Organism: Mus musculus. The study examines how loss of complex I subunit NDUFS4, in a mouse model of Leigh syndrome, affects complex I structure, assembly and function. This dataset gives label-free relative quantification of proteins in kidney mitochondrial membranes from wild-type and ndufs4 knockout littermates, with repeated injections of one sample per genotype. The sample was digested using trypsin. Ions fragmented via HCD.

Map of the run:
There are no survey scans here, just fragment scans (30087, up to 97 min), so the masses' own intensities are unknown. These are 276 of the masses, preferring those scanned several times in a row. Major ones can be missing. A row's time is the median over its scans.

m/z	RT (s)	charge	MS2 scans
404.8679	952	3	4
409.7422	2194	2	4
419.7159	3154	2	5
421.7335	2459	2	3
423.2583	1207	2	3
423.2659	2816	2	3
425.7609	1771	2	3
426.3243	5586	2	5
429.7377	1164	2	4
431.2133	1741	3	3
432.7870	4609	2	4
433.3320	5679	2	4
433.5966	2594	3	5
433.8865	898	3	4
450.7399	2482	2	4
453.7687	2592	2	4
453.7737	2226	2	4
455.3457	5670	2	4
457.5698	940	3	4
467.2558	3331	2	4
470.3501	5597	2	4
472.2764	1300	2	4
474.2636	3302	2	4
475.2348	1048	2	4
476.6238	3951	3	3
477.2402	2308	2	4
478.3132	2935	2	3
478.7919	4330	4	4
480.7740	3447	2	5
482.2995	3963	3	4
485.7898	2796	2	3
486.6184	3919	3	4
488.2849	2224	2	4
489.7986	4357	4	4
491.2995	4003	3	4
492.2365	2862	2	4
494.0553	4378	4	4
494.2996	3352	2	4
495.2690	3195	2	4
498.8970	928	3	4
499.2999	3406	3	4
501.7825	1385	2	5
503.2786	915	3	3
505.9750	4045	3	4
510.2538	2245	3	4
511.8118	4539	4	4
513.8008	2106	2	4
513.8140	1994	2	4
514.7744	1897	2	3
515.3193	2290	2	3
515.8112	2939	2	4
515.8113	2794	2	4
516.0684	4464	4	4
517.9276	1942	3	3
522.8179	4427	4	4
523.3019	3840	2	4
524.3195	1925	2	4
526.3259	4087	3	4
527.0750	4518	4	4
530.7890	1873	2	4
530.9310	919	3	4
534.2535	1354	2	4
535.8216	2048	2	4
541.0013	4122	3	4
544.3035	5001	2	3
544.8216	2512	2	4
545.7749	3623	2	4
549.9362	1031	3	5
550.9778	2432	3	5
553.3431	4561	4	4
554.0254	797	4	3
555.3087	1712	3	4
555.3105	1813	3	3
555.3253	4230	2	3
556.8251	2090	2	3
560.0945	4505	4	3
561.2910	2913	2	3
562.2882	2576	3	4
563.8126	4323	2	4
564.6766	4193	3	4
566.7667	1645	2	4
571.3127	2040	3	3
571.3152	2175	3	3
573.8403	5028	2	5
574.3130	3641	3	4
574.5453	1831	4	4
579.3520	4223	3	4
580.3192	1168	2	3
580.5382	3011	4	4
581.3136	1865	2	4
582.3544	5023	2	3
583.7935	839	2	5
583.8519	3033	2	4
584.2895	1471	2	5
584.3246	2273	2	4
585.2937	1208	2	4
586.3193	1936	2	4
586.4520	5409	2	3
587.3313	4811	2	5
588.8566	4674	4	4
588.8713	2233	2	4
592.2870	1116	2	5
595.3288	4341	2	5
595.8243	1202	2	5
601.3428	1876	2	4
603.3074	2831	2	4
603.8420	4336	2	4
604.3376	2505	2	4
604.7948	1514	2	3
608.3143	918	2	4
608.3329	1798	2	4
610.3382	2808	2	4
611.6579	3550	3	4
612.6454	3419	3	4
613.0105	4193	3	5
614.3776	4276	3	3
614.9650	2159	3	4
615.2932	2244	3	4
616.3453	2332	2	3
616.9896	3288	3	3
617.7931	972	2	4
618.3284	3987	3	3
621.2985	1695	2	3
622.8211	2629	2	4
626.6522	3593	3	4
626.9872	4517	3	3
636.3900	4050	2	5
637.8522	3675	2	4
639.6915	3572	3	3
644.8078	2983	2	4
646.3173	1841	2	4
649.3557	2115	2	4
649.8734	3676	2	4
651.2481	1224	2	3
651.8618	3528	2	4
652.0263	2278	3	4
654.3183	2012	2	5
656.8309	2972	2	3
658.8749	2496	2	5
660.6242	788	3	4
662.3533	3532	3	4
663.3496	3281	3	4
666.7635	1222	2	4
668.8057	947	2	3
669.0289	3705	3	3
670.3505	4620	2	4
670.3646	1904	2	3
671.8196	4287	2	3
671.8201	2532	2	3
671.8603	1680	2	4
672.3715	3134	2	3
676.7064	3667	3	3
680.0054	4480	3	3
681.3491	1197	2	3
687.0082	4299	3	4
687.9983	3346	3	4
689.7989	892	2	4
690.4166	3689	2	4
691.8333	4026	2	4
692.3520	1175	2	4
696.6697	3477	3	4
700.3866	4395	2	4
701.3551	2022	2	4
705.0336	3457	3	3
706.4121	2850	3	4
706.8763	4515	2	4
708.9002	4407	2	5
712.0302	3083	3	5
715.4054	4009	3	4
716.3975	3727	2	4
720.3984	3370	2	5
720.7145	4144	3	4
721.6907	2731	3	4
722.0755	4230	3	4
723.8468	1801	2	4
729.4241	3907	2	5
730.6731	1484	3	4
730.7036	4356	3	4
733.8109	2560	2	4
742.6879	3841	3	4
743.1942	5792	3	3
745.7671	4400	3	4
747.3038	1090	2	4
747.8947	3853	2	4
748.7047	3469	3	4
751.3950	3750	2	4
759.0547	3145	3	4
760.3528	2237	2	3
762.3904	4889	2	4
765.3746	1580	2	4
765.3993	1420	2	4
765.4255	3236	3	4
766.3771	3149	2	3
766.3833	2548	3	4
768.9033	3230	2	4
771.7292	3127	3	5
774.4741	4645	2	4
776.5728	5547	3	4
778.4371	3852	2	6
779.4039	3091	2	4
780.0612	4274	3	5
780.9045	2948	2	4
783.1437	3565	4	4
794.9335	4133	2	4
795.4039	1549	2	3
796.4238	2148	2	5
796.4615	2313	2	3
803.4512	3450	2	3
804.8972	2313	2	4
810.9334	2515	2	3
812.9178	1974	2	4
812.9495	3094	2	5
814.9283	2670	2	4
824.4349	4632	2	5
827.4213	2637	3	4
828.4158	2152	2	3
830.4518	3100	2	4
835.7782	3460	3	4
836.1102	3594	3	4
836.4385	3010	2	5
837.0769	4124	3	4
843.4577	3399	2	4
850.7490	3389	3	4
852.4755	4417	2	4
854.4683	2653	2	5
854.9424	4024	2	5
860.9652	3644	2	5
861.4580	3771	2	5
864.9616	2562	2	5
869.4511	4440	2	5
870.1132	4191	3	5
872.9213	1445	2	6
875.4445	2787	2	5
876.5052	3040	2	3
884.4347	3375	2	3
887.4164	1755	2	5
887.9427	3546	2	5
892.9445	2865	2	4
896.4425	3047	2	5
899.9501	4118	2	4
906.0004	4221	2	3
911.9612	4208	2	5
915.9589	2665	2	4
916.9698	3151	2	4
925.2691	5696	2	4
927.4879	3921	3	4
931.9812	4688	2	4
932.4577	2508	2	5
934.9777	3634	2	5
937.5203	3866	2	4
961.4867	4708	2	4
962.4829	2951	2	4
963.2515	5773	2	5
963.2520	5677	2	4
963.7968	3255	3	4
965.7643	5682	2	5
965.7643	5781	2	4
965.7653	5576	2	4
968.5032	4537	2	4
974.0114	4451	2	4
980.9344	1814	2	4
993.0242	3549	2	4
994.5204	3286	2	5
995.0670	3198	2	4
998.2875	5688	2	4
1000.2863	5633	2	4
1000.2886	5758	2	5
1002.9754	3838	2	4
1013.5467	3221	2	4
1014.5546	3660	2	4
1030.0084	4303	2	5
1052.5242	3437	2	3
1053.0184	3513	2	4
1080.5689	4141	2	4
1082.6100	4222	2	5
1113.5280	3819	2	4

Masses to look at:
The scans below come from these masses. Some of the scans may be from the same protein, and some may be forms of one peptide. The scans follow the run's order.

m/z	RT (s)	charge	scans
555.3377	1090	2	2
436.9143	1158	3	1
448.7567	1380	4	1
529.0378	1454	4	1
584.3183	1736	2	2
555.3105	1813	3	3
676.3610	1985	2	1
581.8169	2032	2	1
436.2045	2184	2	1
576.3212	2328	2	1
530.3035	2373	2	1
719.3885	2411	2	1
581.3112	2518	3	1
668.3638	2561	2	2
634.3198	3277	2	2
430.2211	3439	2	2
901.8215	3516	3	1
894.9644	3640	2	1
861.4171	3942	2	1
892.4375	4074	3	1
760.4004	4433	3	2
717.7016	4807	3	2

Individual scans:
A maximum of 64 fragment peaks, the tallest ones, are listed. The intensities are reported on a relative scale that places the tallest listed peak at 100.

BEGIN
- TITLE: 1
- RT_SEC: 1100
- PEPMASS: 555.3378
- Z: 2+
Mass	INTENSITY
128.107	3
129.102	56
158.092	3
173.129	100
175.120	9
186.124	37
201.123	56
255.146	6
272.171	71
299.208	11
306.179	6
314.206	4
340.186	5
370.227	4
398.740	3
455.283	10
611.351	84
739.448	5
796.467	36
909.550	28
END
Peak annotations: 175.120 y1 +R | 272.171 y2 +P | 611.351 y5 +PIE | 306.179 y5++ | 739.448 y6 +K | 370.227 y6++ | 796.467 y7 +G | 398.740 y7++ | 909.550 y8 +I | 455.283 y8++ | 201.123 b2 +TV | 314.206 b3 +I | 158.092 y1-NH3 | 255.146 y2-NH3 | 173.129 a2 | 186.124 internal GK | 299.208 internal IGK | 340.186 internal PIE
Peptide call: TVIGKPIEPR
How sure: 99%
Source protein: Peroxisomal bifunctional enzyme (Ehhadh, Q9DBM2)

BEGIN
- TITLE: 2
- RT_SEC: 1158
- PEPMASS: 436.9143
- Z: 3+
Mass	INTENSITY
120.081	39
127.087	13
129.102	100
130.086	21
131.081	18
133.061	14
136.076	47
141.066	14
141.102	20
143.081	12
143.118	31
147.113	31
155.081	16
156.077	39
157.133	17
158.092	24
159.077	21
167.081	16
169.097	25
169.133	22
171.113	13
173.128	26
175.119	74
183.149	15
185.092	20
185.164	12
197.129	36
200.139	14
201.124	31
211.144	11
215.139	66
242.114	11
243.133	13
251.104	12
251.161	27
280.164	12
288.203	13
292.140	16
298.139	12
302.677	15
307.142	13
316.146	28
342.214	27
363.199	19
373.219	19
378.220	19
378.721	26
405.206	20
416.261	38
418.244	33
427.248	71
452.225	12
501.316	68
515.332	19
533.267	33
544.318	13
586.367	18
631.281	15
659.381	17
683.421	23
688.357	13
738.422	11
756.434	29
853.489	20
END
Peak annotations: 147.113 y1 +K | 501.316 y4 +PTR | 251.161 y4++ | 659.381 y6 +GT | 756.434 y7 +P | 378.721 y7++ | 853.489 y8 +P | 427.248 y8++ | 159.077 b2 +TG | 129.102 y1-H2O | 130.086 y1-NH3 | 738.422 y7-H2O | 418.244 y8-H2O++ | 141.066 b2-H2O | 131.081 a2 | 242.114 internal GPS
Peptide call: TGPSLPPGTPTRK
How sure: 99%
Source protein: Peroxisomal bifunctional enzyme (Ehhadh, Q9DBM2)

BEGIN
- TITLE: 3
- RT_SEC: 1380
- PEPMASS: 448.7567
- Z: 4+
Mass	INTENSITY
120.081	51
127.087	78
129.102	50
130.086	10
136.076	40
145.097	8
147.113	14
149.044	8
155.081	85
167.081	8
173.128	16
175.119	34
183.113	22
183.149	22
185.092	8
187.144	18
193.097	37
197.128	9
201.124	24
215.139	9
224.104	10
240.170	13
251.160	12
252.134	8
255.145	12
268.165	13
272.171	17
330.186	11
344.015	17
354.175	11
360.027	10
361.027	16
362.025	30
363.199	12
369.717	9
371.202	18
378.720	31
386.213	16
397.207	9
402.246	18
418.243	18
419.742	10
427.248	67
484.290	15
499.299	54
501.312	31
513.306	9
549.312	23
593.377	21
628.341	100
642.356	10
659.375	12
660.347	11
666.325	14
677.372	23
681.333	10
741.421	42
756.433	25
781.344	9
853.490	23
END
Compared with scan 2, the neutral mass is about 483.28 Da heavier. The peaks in common include scan 2's y1, y4, y4++, y6, y7, y7++, y8 and y8++. Shifted by that mass: scan 2's b2 to 642.356 (b7 here).
Peak annotations: 147.113 y1 +K | 501.312 y4 +PTR | 251.160 y4++ | 659.375 y6 +GT | 756.433 y7 +P | 378.720 y7++ | 853.490 y8 +P | 427.248 y8++ | 371.202 b4 | 484.290 b5 +L | 642.356 b7 +TG | 549.312 b17+++ | 129.102 y1-H2O | 130.086 y1-NH3 | 369.717 y7-H2O++ | 418.243 y8-H2O++ | 354.175 b4-NH3 | 252.134 internal PPG
Peptide call: KGQGLTGPSLPPGTPTRK
How sure: 90%
Source protein: Peroxisomal bifunctional enzyme (Ehhadh, Q9DBM2)

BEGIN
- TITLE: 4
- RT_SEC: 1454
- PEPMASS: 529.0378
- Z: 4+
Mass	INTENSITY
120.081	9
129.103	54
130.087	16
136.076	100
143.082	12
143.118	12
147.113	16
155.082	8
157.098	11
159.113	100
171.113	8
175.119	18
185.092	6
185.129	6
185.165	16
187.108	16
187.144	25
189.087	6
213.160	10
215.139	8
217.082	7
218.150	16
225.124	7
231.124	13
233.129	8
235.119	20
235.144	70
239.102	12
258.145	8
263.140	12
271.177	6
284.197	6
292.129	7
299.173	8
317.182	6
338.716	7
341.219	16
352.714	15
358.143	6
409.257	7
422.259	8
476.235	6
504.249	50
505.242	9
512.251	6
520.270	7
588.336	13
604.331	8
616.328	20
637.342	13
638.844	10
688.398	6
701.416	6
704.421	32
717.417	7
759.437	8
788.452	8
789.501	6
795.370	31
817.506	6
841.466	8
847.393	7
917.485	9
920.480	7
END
Peak annotations: 147.113 y1 +K | 218.150 y2 +A | 476.235 y4 +EE | 604.331 y5 +K | 717.417 y6 +I | 788.452 y7 +A | 638.844 y11++ | 187.108 b2 +SV | 129.103 y1-H2O | 130.087 y1-NH3 | 917.485 b9-NH3 | 159.113 a2 | 258.145 internal ASV | 284.197 internal VAI | 299.173 internal VQA | 136.076 Imm-Y
Peptide call: SVQASVKHPYEVAIKEEAK
How sure: 90%
Source protein: Peroxisomal bifunctional enzyme (Ehhadh, Q9DBM2)

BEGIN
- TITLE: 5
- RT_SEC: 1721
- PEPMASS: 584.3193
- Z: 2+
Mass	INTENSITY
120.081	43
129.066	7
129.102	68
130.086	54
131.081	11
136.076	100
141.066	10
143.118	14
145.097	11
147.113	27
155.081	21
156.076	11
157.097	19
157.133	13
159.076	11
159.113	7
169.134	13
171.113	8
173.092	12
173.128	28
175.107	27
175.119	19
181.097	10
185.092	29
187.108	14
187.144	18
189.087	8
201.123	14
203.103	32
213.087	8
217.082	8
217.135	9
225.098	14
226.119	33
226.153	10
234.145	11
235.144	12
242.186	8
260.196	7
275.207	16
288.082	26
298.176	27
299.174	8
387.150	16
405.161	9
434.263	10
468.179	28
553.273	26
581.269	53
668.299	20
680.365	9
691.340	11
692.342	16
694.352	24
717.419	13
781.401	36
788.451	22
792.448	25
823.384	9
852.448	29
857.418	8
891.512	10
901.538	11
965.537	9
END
Peak annotations: 147.113 y1 +K | 234.145 y2 +S | 434.263 y4 +SL | 680.365 y6 +VM[+15.9949] | 852.448 y8 +AT | 965.537 y9 +I | 203.103 b2 +TT | 129.102 y1-H2O | 130.086 y1-NH3 | 717.419 y7-CH4SO | 788.451 y8-CH4SO | 901.538 y9-CH4SO | 185.092 b2-H2O | 298.176 b3-H2O | 175.107 a2
Peptide call: TTIATVM[+15.9949]SLSK
How sure: 99%
Source protein: Peroxisomal bifunctional enzyme (Ehhadh, Q9DBM2)

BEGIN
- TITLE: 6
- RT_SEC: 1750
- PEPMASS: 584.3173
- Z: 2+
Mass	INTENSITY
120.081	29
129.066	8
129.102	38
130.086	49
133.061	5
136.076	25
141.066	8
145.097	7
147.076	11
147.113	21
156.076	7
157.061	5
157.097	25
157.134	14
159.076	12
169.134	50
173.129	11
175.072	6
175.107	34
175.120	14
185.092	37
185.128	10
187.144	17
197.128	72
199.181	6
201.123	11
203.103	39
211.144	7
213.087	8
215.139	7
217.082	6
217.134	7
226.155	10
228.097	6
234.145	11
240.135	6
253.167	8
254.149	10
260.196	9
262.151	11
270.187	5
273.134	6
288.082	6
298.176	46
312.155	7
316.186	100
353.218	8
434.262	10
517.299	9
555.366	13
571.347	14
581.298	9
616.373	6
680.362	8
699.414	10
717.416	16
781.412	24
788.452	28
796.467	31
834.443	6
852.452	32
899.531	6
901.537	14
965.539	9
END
The same precursor as scan 5 and at about the same time. Shared peaks include that scan's b2, y1, y2, y4, y6, y8 and y9.
Peak annotations: 147.113 y1 +K | 234.145 y2 +S | 434.262 y4 +SL | 581.298 y5 +M[+15.9949] | 680.362 y6 +V | 781.412 y7 +T | 852.452 y8 +A | 965.539 y9 +I | 203.103 b2 +TT | 316.186 b3 +I | 129.102 y1-H2O | 130.086 y1-NH3 | 517.299 y5-CH4SO | 717.416 y7-CH4SO | 788.452 y8-CH4SO | 834.443 y8-H2O | 901.537 y9-CH4SO | 185.092 b2-H2O | 298.176 b3-H2O | 175.107 a2
Peptide call: TTIATVM[+15.9949]SLSK
How sure: 99%
Source protein: Peroxisomal bifunctional enzyme (Ehhadh, Q9DBM2)

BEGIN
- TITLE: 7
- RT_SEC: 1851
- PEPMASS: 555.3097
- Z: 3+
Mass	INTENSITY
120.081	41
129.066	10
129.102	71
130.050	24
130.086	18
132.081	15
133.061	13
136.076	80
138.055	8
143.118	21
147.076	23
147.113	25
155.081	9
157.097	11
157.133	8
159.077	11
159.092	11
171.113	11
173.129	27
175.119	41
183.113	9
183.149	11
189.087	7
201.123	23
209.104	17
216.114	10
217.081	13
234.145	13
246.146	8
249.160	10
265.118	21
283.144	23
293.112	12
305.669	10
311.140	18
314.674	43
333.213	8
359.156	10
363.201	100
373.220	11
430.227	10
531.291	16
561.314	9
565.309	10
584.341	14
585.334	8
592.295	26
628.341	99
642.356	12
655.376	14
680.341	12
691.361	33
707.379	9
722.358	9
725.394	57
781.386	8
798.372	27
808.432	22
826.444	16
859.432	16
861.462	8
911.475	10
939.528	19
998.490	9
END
Relative to scan 3, this peptide measures about 128.09 Da lighter. The peaks in common include that scan's b7. Shifted by that mass, divided by the ion's charge: scan 3's y4 to 373.220 (y3 here), y6 to 531.291 (y5 here), y7 to 628.341 (y6 here), y7++ to 314.674 (y6++ here), y8 to 725.394 (y7 here).
Peak annotations: 175.119 y1 +R | 373.220 y3 +PT | 531.291 y5 +GT | 628.341 y6 +P | 314.674 y6++ | 725.394 y7 +P | 363.201 y7++ | 585.334 b6 | 642.356 b7 +G | 826.444 b9 +PS | 939.528 b10 +L | 305.669 y6-H2O++ | 707.379 y7-H2O | 808.432 b9-H2O
Peptide call: KGQGLTGPSLPPGTPTR
How sure: 99%
Source protein: Peroxisomal bifunctional enzyme (Ehhadh, Q9DBM2)
Apparently also in the isolation window: KADIGVAM[+15.9949]GIVGSDVSK (3+, m/z 554.96): 147.113 y1 | 234.145 y2 | 333.213 y3 | 584.341 b6 | 592.295 y6 | 655.376 b7 | 691.361 y7 | 859.432 b9 | 861.462 y9

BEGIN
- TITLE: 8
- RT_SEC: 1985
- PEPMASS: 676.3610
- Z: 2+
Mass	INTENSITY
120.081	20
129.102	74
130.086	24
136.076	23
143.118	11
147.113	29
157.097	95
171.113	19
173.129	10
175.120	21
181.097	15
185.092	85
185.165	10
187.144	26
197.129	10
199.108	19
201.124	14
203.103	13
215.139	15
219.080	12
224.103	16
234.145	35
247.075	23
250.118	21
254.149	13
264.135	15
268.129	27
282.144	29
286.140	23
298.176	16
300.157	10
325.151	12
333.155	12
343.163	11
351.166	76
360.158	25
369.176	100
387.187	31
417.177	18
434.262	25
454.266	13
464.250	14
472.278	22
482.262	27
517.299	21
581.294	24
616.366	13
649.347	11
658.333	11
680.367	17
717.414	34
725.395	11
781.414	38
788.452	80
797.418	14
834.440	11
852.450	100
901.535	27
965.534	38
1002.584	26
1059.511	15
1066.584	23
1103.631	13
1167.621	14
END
Relative to scan 5, this peptide measures about 184.08 Da heavier. The peaks in common include that scan's y1, y2, y4, y6, y8 and y9. Moved by the same mass: scan 5's b2 to 387.187 (b4 here).
Peak annotations: 147.113 y1 +K | 234.145 y2 +S | 434.262 y4 +SL | 581.294 y5 +M[+15.9949] | 680.367 y6 +V | 781.414 y7 +T | 852.450 y8 +A | 965.534 y9 +I | 1066.584 y10 +T | 1167.621 y11 +T | 185.092 b2 +SP | 286.140 b3 +T | 387.187 b4 +T | 129.102 y1-H2O | 130.086 y1-NH3 | 517.299 y5-CH4SO | 616.366 y6-CH4SO | 717.414 y7-CH4SO | 788.452 y8-CH4SO | 834.440 y8-H2O | 901.535 y9-CH4SO | 1002.584 y10-CH4SO | 1103.631 y11-CH4SO | 268.129 b3-H2O | 369.176 b4-H2O | 482.262 b5-H2O | 157.097 a2 | 171.113 internal PT-CO | 173.129 internal TV-CO | 181.097 internal PT-H2O | 187.144 internal TI-CO | 197.129 internal TI-H2O | 199.108 internal PT | 201.124 internal TV | 203.103 internal TT | 215.139 internal TI | 282.144 internal PTT-H2O | 300.157 internal PTT
Peptide call: SPTTIATVM[+15.9949]SLSK
How sure: 99%
Source protein: Peroxisomal bifunctional enzyme (Ehhadh, Q9DBM2)

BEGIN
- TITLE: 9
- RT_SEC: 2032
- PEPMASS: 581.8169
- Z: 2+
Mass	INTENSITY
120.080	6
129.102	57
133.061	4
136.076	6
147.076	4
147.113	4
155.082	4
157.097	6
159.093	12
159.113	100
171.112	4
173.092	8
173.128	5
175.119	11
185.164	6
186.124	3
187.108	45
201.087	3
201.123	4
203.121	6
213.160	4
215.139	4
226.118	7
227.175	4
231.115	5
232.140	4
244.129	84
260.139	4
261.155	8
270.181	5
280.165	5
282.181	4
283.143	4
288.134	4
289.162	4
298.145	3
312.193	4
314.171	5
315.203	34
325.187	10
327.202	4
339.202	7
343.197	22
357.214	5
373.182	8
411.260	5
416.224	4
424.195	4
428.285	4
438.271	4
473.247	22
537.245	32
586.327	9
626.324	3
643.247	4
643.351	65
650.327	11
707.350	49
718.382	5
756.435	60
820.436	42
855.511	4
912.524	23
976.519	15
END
Peak annotations: 175.119 y1 +R | 232.140 y2 +G | 537.245 y5 +GTM[+15.9949] | 650.327 y6 +L | 707.350 y7 +G | 820.436 y8 +L | 976.519 y10 +GV | 187.108 b2 +SV | 244.129 b3 +G | 343.197 b4 +V | 416.224 y4-CH4SO | 473.247 y5-CH4SO | 586.327 y6-CH4SO | 643.351 y7-CH4SO | 756.435 y8-CH4SO | 912.524 y10-CH4SO | 226.118 b3-H2O | 325.187 b4-H2O | 438.271 b5-H2O | 159.113 a2 | 315.203 a4 | 129.102 internal VG-CO | 157.097 internal VG | 171.112 internal LG | 185.164 internal VL-CO | 213.160 internal VL | 270.181 internal GVL | 327.202 internal GVLG
Peptide call: SVGVLGLGTM[+15.9949]GR
How sure: 99%
Source protein: Peroxisomal bifunctional enzyme (Ehhadh, Q9DBM2)

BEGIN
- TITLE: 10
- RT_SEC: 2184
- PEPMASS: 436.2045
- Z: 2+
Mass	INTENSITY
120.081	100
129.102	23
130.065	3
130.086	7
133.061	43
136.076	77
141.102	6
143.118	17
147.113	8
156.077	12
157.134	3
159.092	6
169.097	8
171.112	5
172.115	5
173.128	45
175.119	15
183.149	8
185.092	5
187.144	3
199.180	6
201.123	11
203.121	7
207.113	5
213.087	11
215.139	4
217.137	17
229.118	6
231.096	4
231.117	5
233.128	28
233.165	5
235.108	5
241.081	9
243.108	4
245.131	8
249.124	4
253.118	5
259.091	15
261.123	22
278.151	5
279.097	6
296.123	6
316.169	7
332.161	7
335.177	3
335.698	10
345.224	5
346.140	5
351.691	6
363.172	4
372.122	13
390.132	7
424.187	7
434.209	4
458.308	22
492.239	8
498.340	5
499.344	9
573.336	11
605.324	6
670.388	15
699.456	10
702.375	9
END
Peak annotations: none
Peptide call: unassigned

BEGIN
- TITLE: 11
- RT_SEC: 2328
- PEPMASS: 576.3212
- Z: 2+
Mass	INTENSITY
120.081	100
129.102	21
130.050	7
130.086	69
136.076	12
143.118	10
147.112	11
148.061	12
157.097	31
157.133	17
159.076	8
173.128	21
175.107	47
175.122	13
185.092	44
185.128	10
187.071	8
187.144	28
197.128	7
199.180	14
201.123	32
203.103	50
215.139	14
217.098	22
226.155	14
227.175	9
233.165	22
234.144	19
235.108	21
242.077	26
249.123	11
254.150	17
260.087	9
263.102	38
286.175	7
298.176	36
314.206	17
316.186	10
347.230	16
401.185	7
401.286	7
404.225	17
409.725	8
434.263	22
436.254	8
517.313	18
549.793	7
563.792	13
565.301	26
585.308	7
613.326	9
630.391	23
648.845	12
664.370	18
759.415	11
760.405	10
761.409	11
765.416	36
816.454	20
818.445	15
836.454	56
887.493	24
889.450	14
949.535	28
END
Relative to scan 6, the neutral mass is about 15.99 Da lighter. Shared peaks include scan 6's b2, b3, y1, y2 and y4. Moved by the same mass: scan 6's y5 to 565.301, y6 to 664.370, y7 to 765.416, y8 to 836.454, y9 to 949.535.
Peak annotations: 147.112 y1 +K | 234.144 y2 +S | 347.230 y3 +L | 434.263 y4 +S | 565.301 y5 +M | 664.370 y6 +V | 765.416 y7 +T | 836.454 y8 +A | 949.535 y9 +I | 203.103 b2 +TT | 316.186 b3 +I | 129.102 y1-H2O | 130.086 y1-NH3 | 818.445 y8-H2O | 409.725 y8-H2O++ | 185.092 b2-H2O | 298.176 b3-H2O | 175.107 a2 | 286.175 internal TIA
Peptide call: TTIATVMSLSK
How sure: 99%
Source protein: Peroxisomal bifunctional enzyme (Ehhadh, Q9DBM2)

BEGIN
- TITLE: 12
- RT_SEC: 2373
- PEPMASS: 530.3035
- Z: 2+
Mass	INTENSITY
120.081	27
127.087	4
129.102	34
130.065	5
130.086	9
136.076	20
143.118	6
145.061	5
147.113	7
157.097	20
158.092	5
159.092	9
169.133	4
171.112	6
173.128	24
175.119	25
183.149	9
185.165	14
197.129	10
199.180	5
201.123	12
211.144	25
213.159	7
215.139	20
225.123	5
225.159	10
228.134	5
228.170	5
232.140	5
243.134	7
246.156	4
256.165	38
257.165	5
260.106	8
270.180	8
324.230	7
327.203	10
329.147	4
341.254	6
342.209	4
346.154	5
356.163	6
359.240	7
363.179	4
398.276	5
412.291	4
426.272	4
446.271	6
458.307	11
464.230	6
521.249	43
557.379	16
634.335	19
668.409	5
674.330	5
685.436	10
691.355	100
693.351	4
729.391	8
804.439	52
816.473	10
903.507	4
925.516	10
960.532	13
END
Peak annotations: 175.119 y1 +R | 232.140 y2 +G | 363.179 y3 +M | 464.230 y4 +T | 521.249 y5 +G | 634.335 y6 +L | 691.355 y7 +G | 804.439 y8 +L | 903.507 y9 +V | 960.532 y10 +G | 157.097 b2 +VG | 256.165 b3 +V | 426.272 b5 +LG | 158.092 y1-NH3 | 346.154 y3-NH3 | 674.330 y7-NH3 | 129.102 a2 | 228.170 a3 | 398.276 a5 | 143.118 internal LG-CO | 171.112 internal LG | 185.165 internal VL-CO | 213.159 internal VL | 228.134 internal GLG | 270.180 internal GVL | 327.203 internal GVLG
Peptide call: VGVLGLGTMGR
How sure: 99%
Source protein: Peroxisomal bifunctional enzyme (Ehhadh, Q9DBM2)

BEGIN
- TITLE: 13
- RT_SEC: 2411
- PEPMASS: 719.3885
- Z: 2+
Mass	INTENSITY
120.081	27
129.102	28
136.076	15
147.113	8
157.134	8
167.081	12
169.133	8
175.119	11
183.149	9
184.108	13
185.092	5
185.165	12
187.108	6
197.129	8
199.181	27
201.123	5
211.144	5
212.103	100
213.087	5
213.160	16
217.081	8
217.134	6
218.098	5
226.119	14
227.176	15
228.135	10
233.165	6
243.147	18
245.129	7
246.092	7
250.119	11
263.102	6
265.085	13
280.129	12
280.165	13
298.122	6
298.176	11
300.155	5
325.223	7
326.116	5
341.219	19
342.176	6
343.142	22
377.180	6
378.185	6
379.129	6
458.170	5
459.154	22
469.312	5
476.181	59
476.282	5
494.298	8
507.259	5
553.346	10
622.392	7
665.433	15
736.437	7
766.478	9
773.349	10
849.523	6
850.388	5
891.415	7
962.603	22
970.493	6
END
Peak annotations: 265.085 y2 +MD | 379.129 y3 +N | 476.181 y4 +P | 773.349 y7 +PSL | 227.176 b2 +IL | 341.219 b3 +N | 469.312 b4 +K | 665.433 b6 +PV | 849.523 b8 +PS | 962.603 b9 +L | 458.170 y4-H2O | 459.154 y4-NH3 | 199.181 a2 | 280.165 internal PSL-H2O | 298.176 internal PSL | 325.223 internal KPV | 343.142 internal PNM | 494.298 internal PVPSL
Peptide call: ILNKPVPSLPNMD
How sure: 90%
Source protein: Peroxisomal bifunctional enzyme (Ehhadh, Q9DBM2)

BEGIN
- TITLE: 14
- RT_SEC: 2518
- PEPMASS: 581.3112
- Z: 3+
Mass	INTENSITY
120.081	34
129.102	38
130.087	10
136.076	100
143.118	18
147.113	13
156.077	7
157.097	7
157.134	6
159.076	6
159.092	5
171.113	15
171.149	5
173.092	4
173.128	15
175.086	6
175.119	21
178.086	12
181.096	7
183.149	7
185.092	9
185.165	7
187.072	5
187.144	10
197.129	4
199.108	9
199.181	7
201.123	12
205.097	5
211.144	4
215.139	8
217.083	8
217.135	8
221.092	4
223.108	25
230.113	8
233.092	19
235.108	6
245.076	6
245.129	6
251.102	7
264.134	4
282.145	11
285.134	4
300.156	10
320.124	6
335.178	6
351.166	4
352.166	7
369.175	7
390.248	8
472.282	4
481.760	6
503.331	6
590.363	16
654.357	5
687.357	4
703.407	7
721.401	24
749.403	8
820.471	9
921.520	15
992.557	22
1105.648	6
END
Peak annotations: 175.119 y1 +R | 390.248 y3 +SK | 503.331 y4 +L | 590.363 y5 +S | 721.401 y6 +M | 820.471 y7 +V | 921.520 y8 +T | 992.557 y9 +A | 1105.648 y10 +I | 251.102 b2 +YS | 233.092 b2-H2O | 320.124 b3-H2O | 223.108 a2 | 282.145 internal PTT-H2O | 300.156 internal PTT | 136.076 Imm-Y
Peptide call: YSSPTTIATVMSLSKR
How sure: 99%
Source protein: Peroxisomal bifunctional enzyme (Ehhadh, Q9DBM2)

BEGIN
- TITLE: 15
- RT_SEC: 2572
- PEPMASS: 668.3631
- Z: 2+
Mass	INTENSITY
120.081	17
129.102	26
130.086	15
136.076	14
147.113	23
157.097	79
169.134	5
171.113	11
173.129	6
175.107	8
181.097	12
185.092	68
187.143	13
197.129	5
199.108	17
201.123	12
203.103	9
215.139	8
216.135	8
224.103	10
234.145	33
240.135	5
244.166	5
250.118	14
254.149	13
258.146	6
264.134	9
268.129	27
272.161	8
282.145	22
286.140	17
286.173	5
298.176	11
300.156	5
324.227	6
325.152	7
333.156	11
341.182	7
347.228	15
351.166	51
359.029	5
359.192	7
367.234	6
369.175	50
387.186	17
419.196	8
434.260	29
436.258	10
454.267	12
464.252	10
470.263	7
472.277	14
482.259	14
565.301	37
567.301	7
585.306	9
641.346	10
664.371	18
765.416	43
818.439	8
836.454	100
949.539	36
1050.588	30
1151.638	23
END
Compared with scan 8, this peptide measures about 16.00 Da lighter. The peaks in common include that scan's b2, b3, b4, y1, y2 and y4. Moved by the same mass: that scan's y5 to 565.301, y6 to 664.371, y7 to 765.416, y8 to 836.454, y9 to 949.539.
Peak annotations: 147.113 y1 +K | 234.145 y2 +S | 347.228 y3 +L | 434.260 y4 +S | 565.301 y5 +M | 664.371 y6 +V | 765.416 y7 +T | 836.454 y8 +A | 949.539 y9 +I | 1050.588 y10 +T | 1151.638 y11 +T | 185.092 b2 +SP | 286.140 b3 +T | 387.186 b4 +T | 129.102 y1-H2O | 130.086 y1-NH3 | 216.135 y2-H2O | 818.439 y8-H2O | 268.129 b3-H2O | 369.175 b4-H2O | 482.259 b5-H2O | 157.097 a2 | 258.146 a3 | 359.192 a4 | 171.113 internal PT-CO | 173.129 internal TV-CO | 175.107 internal TT-CO | 181.097 internal PT-H2O | 187.143 internal TI-CO | 197.129 internal TI-H2O | 199.108 internal PT | 201.123 internal TV | 203.103 internal TT | 215.139 internal TI | 254.149 internal ATV-H2O | 272.161 internal ATV | 282.145 internal PTT-H2O | 286.173 internal TIA | 300.156 internal PTT | 419.196 internal TVMS
Peptide call: SPTTIATVMSLSK
How sure: 99%
Source protein: Peroxisomal bifunctional enzyme (Ehhadh, Q9DBM2)

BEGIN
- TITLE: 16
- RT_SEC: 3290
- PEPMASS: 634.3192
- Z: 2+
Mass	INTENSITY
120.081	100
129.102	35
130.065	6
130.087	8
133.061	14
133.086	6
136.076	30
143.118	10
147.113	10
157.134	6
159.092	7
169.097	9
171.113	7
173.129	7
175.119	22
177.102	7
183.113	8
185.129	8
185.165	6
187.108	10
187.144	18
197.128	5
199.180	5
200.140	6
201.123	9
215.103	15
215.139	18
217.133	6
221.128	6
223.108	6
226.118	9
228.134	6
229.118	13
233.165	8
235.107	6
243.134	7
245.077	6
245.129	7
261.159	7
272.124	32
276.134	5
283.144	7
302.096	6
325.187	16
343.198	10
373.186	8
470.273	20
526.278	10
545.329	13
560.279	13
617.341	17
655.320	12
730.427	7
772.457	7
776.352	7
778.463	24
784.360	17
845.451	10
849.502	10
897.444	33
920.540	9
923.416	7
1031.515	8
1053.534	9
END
Peak annotations: 175.119 y1 +R | 526.278 y4 +FGF | 655.320 y5 +E | 784.360 y6 +E | 897.444 y7 +L | 1053.534 y9 +GV | 215.103 b2 +VD | 272.124 b3 +G | 187.108 a2 | 120.081 Imm-F
Peptide call: VDGVLEEFGFR
How sure: 99%
Source protein: Peroxisomal bifunctional enzyme (Ehhadh, Q9DBM2)

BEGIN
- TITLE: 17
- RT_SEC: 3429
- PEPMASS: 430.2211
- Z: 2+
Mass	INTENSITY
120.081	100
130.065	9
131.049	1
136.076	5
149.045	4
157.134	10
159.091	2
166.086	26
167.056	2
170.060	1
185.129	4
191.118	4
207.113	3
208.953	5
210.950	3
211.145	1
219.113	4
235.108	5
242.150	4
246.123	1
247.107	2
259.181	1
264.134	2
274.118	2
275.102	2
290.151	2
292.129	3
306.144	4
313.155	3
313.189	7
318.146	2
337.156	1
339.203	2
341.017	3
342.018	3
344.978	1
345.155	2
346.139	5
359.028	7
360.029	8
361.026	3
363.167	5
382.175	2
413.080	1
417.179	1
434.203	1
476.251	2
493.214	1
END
Peak annotations: 166.086 y1 +F | 313.155 y2 +F | 185.129 b2 +AL | 313.189 b3 +Q | 476.251 b4 +Y | 157.134 a2 | 191.118 internal AF-CO | 207.113 internal YA-CO | 219.113 internal AF | 235.108 internal YA | 242.150 internal LQ | 264.134 internal QY-CO | 292.129 internal QY | 363.167 internal QYA | 382.175 internal YAF | 120.081 Imm-F | 136.076 Imm-Y
Peptide call: ALQYAFF
How sure: 90%
Source protein: Peroxisomal bifunctional enzyme (Ehhadh, Q9DBM2)

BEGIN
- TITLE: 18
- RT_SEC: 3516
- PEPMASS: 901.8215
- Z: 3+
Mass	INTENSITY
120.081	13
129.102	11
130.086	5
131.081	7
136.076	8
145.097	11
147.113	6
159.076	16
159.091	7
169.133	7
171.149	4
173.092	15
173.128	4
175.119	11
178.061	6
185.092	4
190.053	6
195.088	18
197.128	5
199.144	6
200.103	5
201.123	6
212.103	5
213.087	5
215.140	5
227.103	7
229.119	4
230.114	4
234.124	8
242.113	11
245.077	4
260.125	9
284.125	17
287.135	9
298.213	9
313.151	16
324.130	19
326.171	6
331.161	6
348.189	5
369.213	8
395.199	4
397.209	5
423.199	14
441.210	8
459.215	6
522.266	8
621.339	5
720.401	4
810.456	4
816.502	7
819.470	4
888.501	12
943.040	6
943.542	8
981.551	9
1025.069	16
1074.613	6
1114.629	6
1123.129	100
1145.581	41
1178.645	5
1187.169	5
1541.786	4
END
Peak annotations: 175.119 y1 +R | 1178.645 y11 | 810.456 y16++ | 888.501 y18++ +GV | 981.551 y20++ +SV | 1025.069 y21++ +S | 1074.613 y22++ +V | 1123.129 y23++ +P | 1187.169 y24++ +Q | 173.092 b2 +TA | 260.125 b3 +S | 331.161 b4 +A | 459.215 b5 +Q | 242.113 b3-H2O | 313.151 b4-H2O | 441.210 b5-H2O | 145.097 a2 | 131.081 internal AS-CO | 159.076 internal AS | 169.133 internal PV-CO | 173.128 internal IS-CO | 197.128 internal PV | 200.103 internal AQ | 201.123 internal IS | 212.103 internal ASA-H2O | 230.114 internal ASA | 287.135 internal SAQ | 298.213 internal IAI | 348.189 internal ISF | 120.081 Imm-F
Peptide call: TASAQPVSSVGVLGLGTMGRGIAISFAR
How sure: 90%
Source protein: Peroxisomal bifunctional enzyme (Ehhadh, Q9DBM2)
Apparently also in the isolation window: GHEVVVVVPEVSWQLTKPLNFVVK (3+, m/z 901.84): 147.113 y1 | 195.088 b2 | 324.130 b3 | 423.199 b4 | 522.266 b5 | 621.339 b6 | 720.401 b7 | 816.502 y7 | 819.470 b8

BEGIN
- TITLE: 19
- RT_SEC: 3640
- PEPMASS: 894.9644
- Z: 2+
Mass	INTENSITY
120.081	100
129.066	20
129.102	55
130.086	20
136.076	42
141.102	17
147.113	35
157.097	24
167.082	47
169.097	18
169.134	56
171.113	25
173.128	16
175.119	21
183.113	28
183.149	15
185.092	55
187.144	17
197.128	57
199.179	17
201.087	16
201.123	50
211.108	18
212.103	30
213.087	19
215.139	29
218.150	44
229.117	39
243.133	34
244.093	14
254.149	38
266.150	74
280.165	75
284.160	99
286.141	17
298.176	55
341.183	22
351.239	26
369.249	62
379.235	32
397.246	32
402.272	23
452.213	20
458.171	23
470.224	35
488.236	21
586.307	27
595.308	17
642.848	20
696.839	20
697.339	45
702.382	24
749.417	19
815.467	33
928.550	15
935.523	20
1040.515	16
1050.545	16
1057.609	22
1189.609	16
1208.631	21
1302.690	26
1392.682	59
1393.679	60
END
Peak annotations: 147.113 y1 +K | 218.150 y2 +A | 402.272 y4 +AI | 749.417 y7 +FAE | 935.523 y9 +SV | 1050.545 y10 +D | 1392.682 y13 +PNM | 696.839 y13++ | 197.128 b2 +VP | 284.160 b3 +S | 397.246 b4 +L | 1040.515 b10 | 129.102 y1-H2O | 130.086 y1-NH3 | 201.123 y2-NH3 | 266.150 b3-H2O | 379.235 b4-H2O | 169.134 a2 | 369.249 a4 | 280.165 internal PSL-H2O | 298.176 internal PSL | 458.171 internal PNMD | 120.081 Imm-F | 1393.679 y13 isotope
Peptide call: VPSLPNMDSVFAEAIAK
How sure: 99%
Source protein: Peroxisomal bifunctional enzyme (Ehhadh, Q9DBM2)

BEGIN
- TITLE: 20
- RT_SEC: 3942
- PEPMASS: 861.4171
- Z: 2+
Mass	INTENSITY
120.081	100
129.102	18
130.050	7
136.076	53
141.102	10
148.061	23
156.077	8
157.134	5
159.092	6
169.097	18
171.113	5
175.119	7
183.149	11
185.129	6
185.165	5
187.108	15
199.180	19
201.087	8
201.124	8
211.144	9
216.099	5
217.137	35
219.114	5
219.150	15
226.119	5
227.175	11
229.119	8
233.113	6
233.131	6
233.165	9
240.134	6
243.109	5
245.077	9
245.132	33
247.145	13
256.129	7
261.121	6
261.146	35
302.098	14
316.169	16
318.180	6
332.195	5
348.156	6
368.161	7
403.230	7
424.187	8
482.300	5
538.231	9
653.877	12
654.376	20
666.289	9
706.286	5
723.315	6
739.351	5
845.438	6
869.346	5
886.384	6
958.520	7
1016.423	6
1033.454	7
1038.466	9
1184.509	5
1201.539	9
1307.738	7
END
Peak annotations: 148.061 y1 +E | 261.146 y2 +I | 245.132 b2 +ML | 316.169 b3 +A | 739.351 b6 +PYY | 1038.466 b9 +NQG | 1201.539 b10 +Y | 130.050 y1-H2O | 1184.509 b10-NH3 | 217.137 a2 | 141.102 internal AP-CO | 157.134 internal LA-CO | 169.097 internal AP | 185.129 internal LA | 199.180 internal LI-CO | 227.175 internal LI | 243.109 internal NQ | 261.121 internal PY | 368.161 internal GYF | 424.187 internal PYY | 538.231 internal PYYN | 666.289 internal PYYNQ | 723.315 internal PYYNQG | 120.081 Imm-F | 136.076 Imm-Y
Peptide call: MLAPYYNQGYFLIE
How sure: 99%
Source protein: Peroxisomal bifunctional enzyme (Ehhadh, Q9DBM2)

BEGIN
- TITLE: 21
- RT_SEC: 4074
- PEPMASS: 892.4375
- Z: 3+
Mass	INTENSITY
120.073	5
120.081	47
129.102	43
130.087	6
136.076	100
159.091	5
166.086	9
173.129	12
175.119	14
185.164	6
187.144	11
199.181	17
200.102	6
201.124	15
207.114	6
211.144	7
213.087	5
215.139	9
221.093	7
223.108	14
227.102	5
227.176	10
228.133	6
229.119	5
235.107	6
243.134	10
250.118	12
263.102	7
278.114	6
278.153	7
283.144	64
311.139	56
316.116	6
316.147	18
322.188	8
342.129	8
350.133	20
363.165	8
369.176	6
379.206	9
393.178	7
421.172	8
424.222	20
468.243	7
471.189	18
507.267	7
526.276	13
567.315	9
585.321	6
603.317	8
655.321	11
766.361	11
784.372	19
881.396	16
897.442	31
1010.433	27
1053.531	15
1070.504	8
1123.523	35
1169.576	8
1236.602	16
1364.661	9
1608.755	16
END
Relative to scan 16, the neutral mass is about 1407.67 Da heavier. Shared peaks include scan 16's y1, y4, y5, y6, y7 and y9.
Peak annotations: 175.119 y1 +R | 322.188 y2 +F | 379.206 y3 +G | 526.276 y4 +F | 655.321 y5 +E | 784.372 y6 +E | 897.442 y7 +L | 1053.531 y9 +GV | 1608.755 y14 | 311.139 b2 +YF | 424.222 b3 +L | 766.361 y6-H2O | 1364.661 y12-H2O | 283.144 a2 | 199.181 internal LI-CO | 215.139 internal IE-CO | 227.102 internal PE | 227.176 internal LI | 243.134 internal IE | 342.129 internal PED | 120.081 Imm-F | 136.076 Imm-Y
Peptide call: YFLIEEGSKPEDVDGVLEEFGFR
How sure: 99%
Source protein: Peroxisomal bifunctional enzyme (Ehhadh, Q9DBM2)

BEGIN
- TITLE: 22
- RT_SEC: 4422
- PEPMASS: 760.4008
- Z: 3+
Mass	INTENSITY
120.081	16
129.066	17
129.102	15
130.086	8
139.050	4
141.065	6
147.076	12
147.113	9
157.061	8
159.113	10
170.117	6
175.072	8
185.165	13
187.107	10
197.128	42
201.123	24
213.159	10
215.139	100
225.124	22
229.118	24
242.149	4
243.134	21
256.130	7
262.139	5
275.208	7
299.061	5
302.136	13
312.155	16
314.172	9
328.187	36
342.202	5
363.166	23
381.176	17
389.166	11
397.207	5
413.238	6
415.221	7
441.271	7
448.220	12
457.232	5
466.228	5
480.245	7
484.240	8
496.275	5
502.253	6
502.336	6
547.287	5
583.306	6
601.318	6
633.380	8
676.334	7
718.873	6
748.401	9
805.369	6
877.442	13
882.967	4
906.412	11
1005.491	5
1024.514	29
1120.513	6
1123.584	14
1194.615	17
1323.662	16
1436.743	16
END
Peak annotations: 147.113 y1 +K | 275.208 y2 +K | 502.336 y4 +NL | 633.380 y5 +M | 748.401 y6 +D | 877.442 y7 +E | 1024.514 y8 +F | 1123.584 y9 +V | 1194.615 y10 +A | 1323.662 y11 +E | 1436.743 y12 +I | 718.873 y12++ | 243.134 b2 +EL | 129.102 y1-H2O | 130.086 y1-NH3 | 225.124 b2-H2O | 312.155 b3-H2O | 215.139 a2 | 147.076 internal SS-CO | 157.061 internal SS-H2O | 159.113 internal SV-CO | 175.072 internal SS | 185.165 internal LV-CO | 187.107 internal SV | 201.123 internal LS | 213.159 internal LV | 229.118 internal DL | 302.136 internal SVD | 314.172 internal IEA | 328.187 internal VDL | 342.202 internal VIE | 389.166 internal SSVD | 413.238 internal VIEA | 415.221 internal SVDL | 441.271 internal DLVI | 120.081 Imm-F
Peptide call: ELSSVDLVIEAVFEDMNLKK
How sure: 99%
Source protein: Peroxisomal bifunctional enzyme (Ehhadh, Q9DBM2)

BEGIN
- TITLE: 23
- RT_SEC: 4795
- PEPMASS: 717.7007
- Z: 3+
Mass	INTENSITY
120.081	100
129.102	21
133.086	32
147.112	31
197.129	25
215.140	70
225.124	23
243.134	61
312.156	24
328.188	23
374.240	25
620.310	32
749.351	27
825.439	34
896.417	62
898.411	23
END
Against scan 22, the neutral mass is about 128.10 Da lighter. Shared peaks include scan 22's b2 and y1. Shifted by that mass: that scan's y4 to 374.240 (y3 here), y6 to 620.310 (y5 here), y7 to 749.351 (y6 here), y8 to 896.417 (y7 here).
Peak annotations: 147.112 y1 +K | 374.240 y3 +NL | 620.310 y5 +DM | 749.351 y6 +E | 896.417 y7 +F | 243.134 b2 +EL | 129.102 y1-H2O | 225.124 b2-H2O | 312.156 b3-H2O | 825.439 b8-H2O | 215.140 a2 | 328.188 internal VDL | 120.081 Imm-F
Peptide call: ELSSVDLVIEAVFEDMNLK
How sure: 90%
Source protein: Peroxisomal bifunctional enzyme (Ehhadh, Q9DBM2)

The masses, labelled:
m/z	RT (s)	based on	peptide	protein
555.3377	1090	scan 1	TVIGKPIEPR	Ehhadh
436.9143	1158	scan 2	TGPSLPPGTPTRK	Ehhadh
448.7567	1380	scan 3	KGQGLTGPSLPPGTPTRK	Ehhadh
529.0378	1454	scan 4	SVQASVKHPYEVAIKEEAK	Ehhadh
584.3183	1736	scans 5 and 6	TTIATVM[+15.9949]SLSK	Ehhadh
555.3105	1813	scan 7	KGQGLTGPSLPPGTPTR	Ehhadh
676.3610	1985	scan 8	SPTTIATVM[+15.9949]SLSK	Ehhadh
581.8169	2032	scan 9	SVGVLGLGTM[+15.9949]GR	Ehhadh
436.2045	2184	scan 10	unassigned	-
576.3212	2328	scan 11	TTIATVMSLSK	Ehhadh
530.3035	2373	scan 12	VGVLGLGTMGR	Ehhadh
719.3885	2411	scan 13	ILNKPVPSLPNMD	Ehhadh
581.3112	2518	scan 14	YSSPTTIATVMSLSKR	Ehhadh
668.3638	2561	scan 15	SPTTIATVMSLSK	Ehhadh
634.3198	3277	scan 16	VDGVLEEFGFR	Ehhadh
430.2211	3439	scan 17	ALQYAFF	Ehhadh
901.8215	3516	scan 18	TASAQPVSSVGVLGLGTMGRGIAISFAR	Ehhadh
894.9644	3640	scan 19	VPSLPNMDSVFAEAIAK	Ehhadh
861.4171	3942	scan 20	MLAPYYNQGYFLIE	Ehhadh
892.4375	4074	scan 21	YFLIEEGSKPEDVDGVLEEFGFR	Ehhadh
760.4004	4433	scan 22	ELSSVDLVIEAVFEDMNLKK	Ehhadh
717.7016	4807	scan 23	ELSSVDLVIEAVFEDMNLK	Ehhadh

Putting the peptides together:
- Scans 1, 2, 3, 4, 5, 6, 7, 8, 9, 11, 12, 13, 14, 15, 16, 17, 18, 19, 20, 21, 22 and 23: 19 peptides of Peroxisomal bifunctional enzyme (Ehhadh, Q9DBM2). These scans cover residues 185-194, 196-217, 234-252, 265-271, 289-316, 366-385, 445-460, 479-510 and 530-547 of its 718 residues.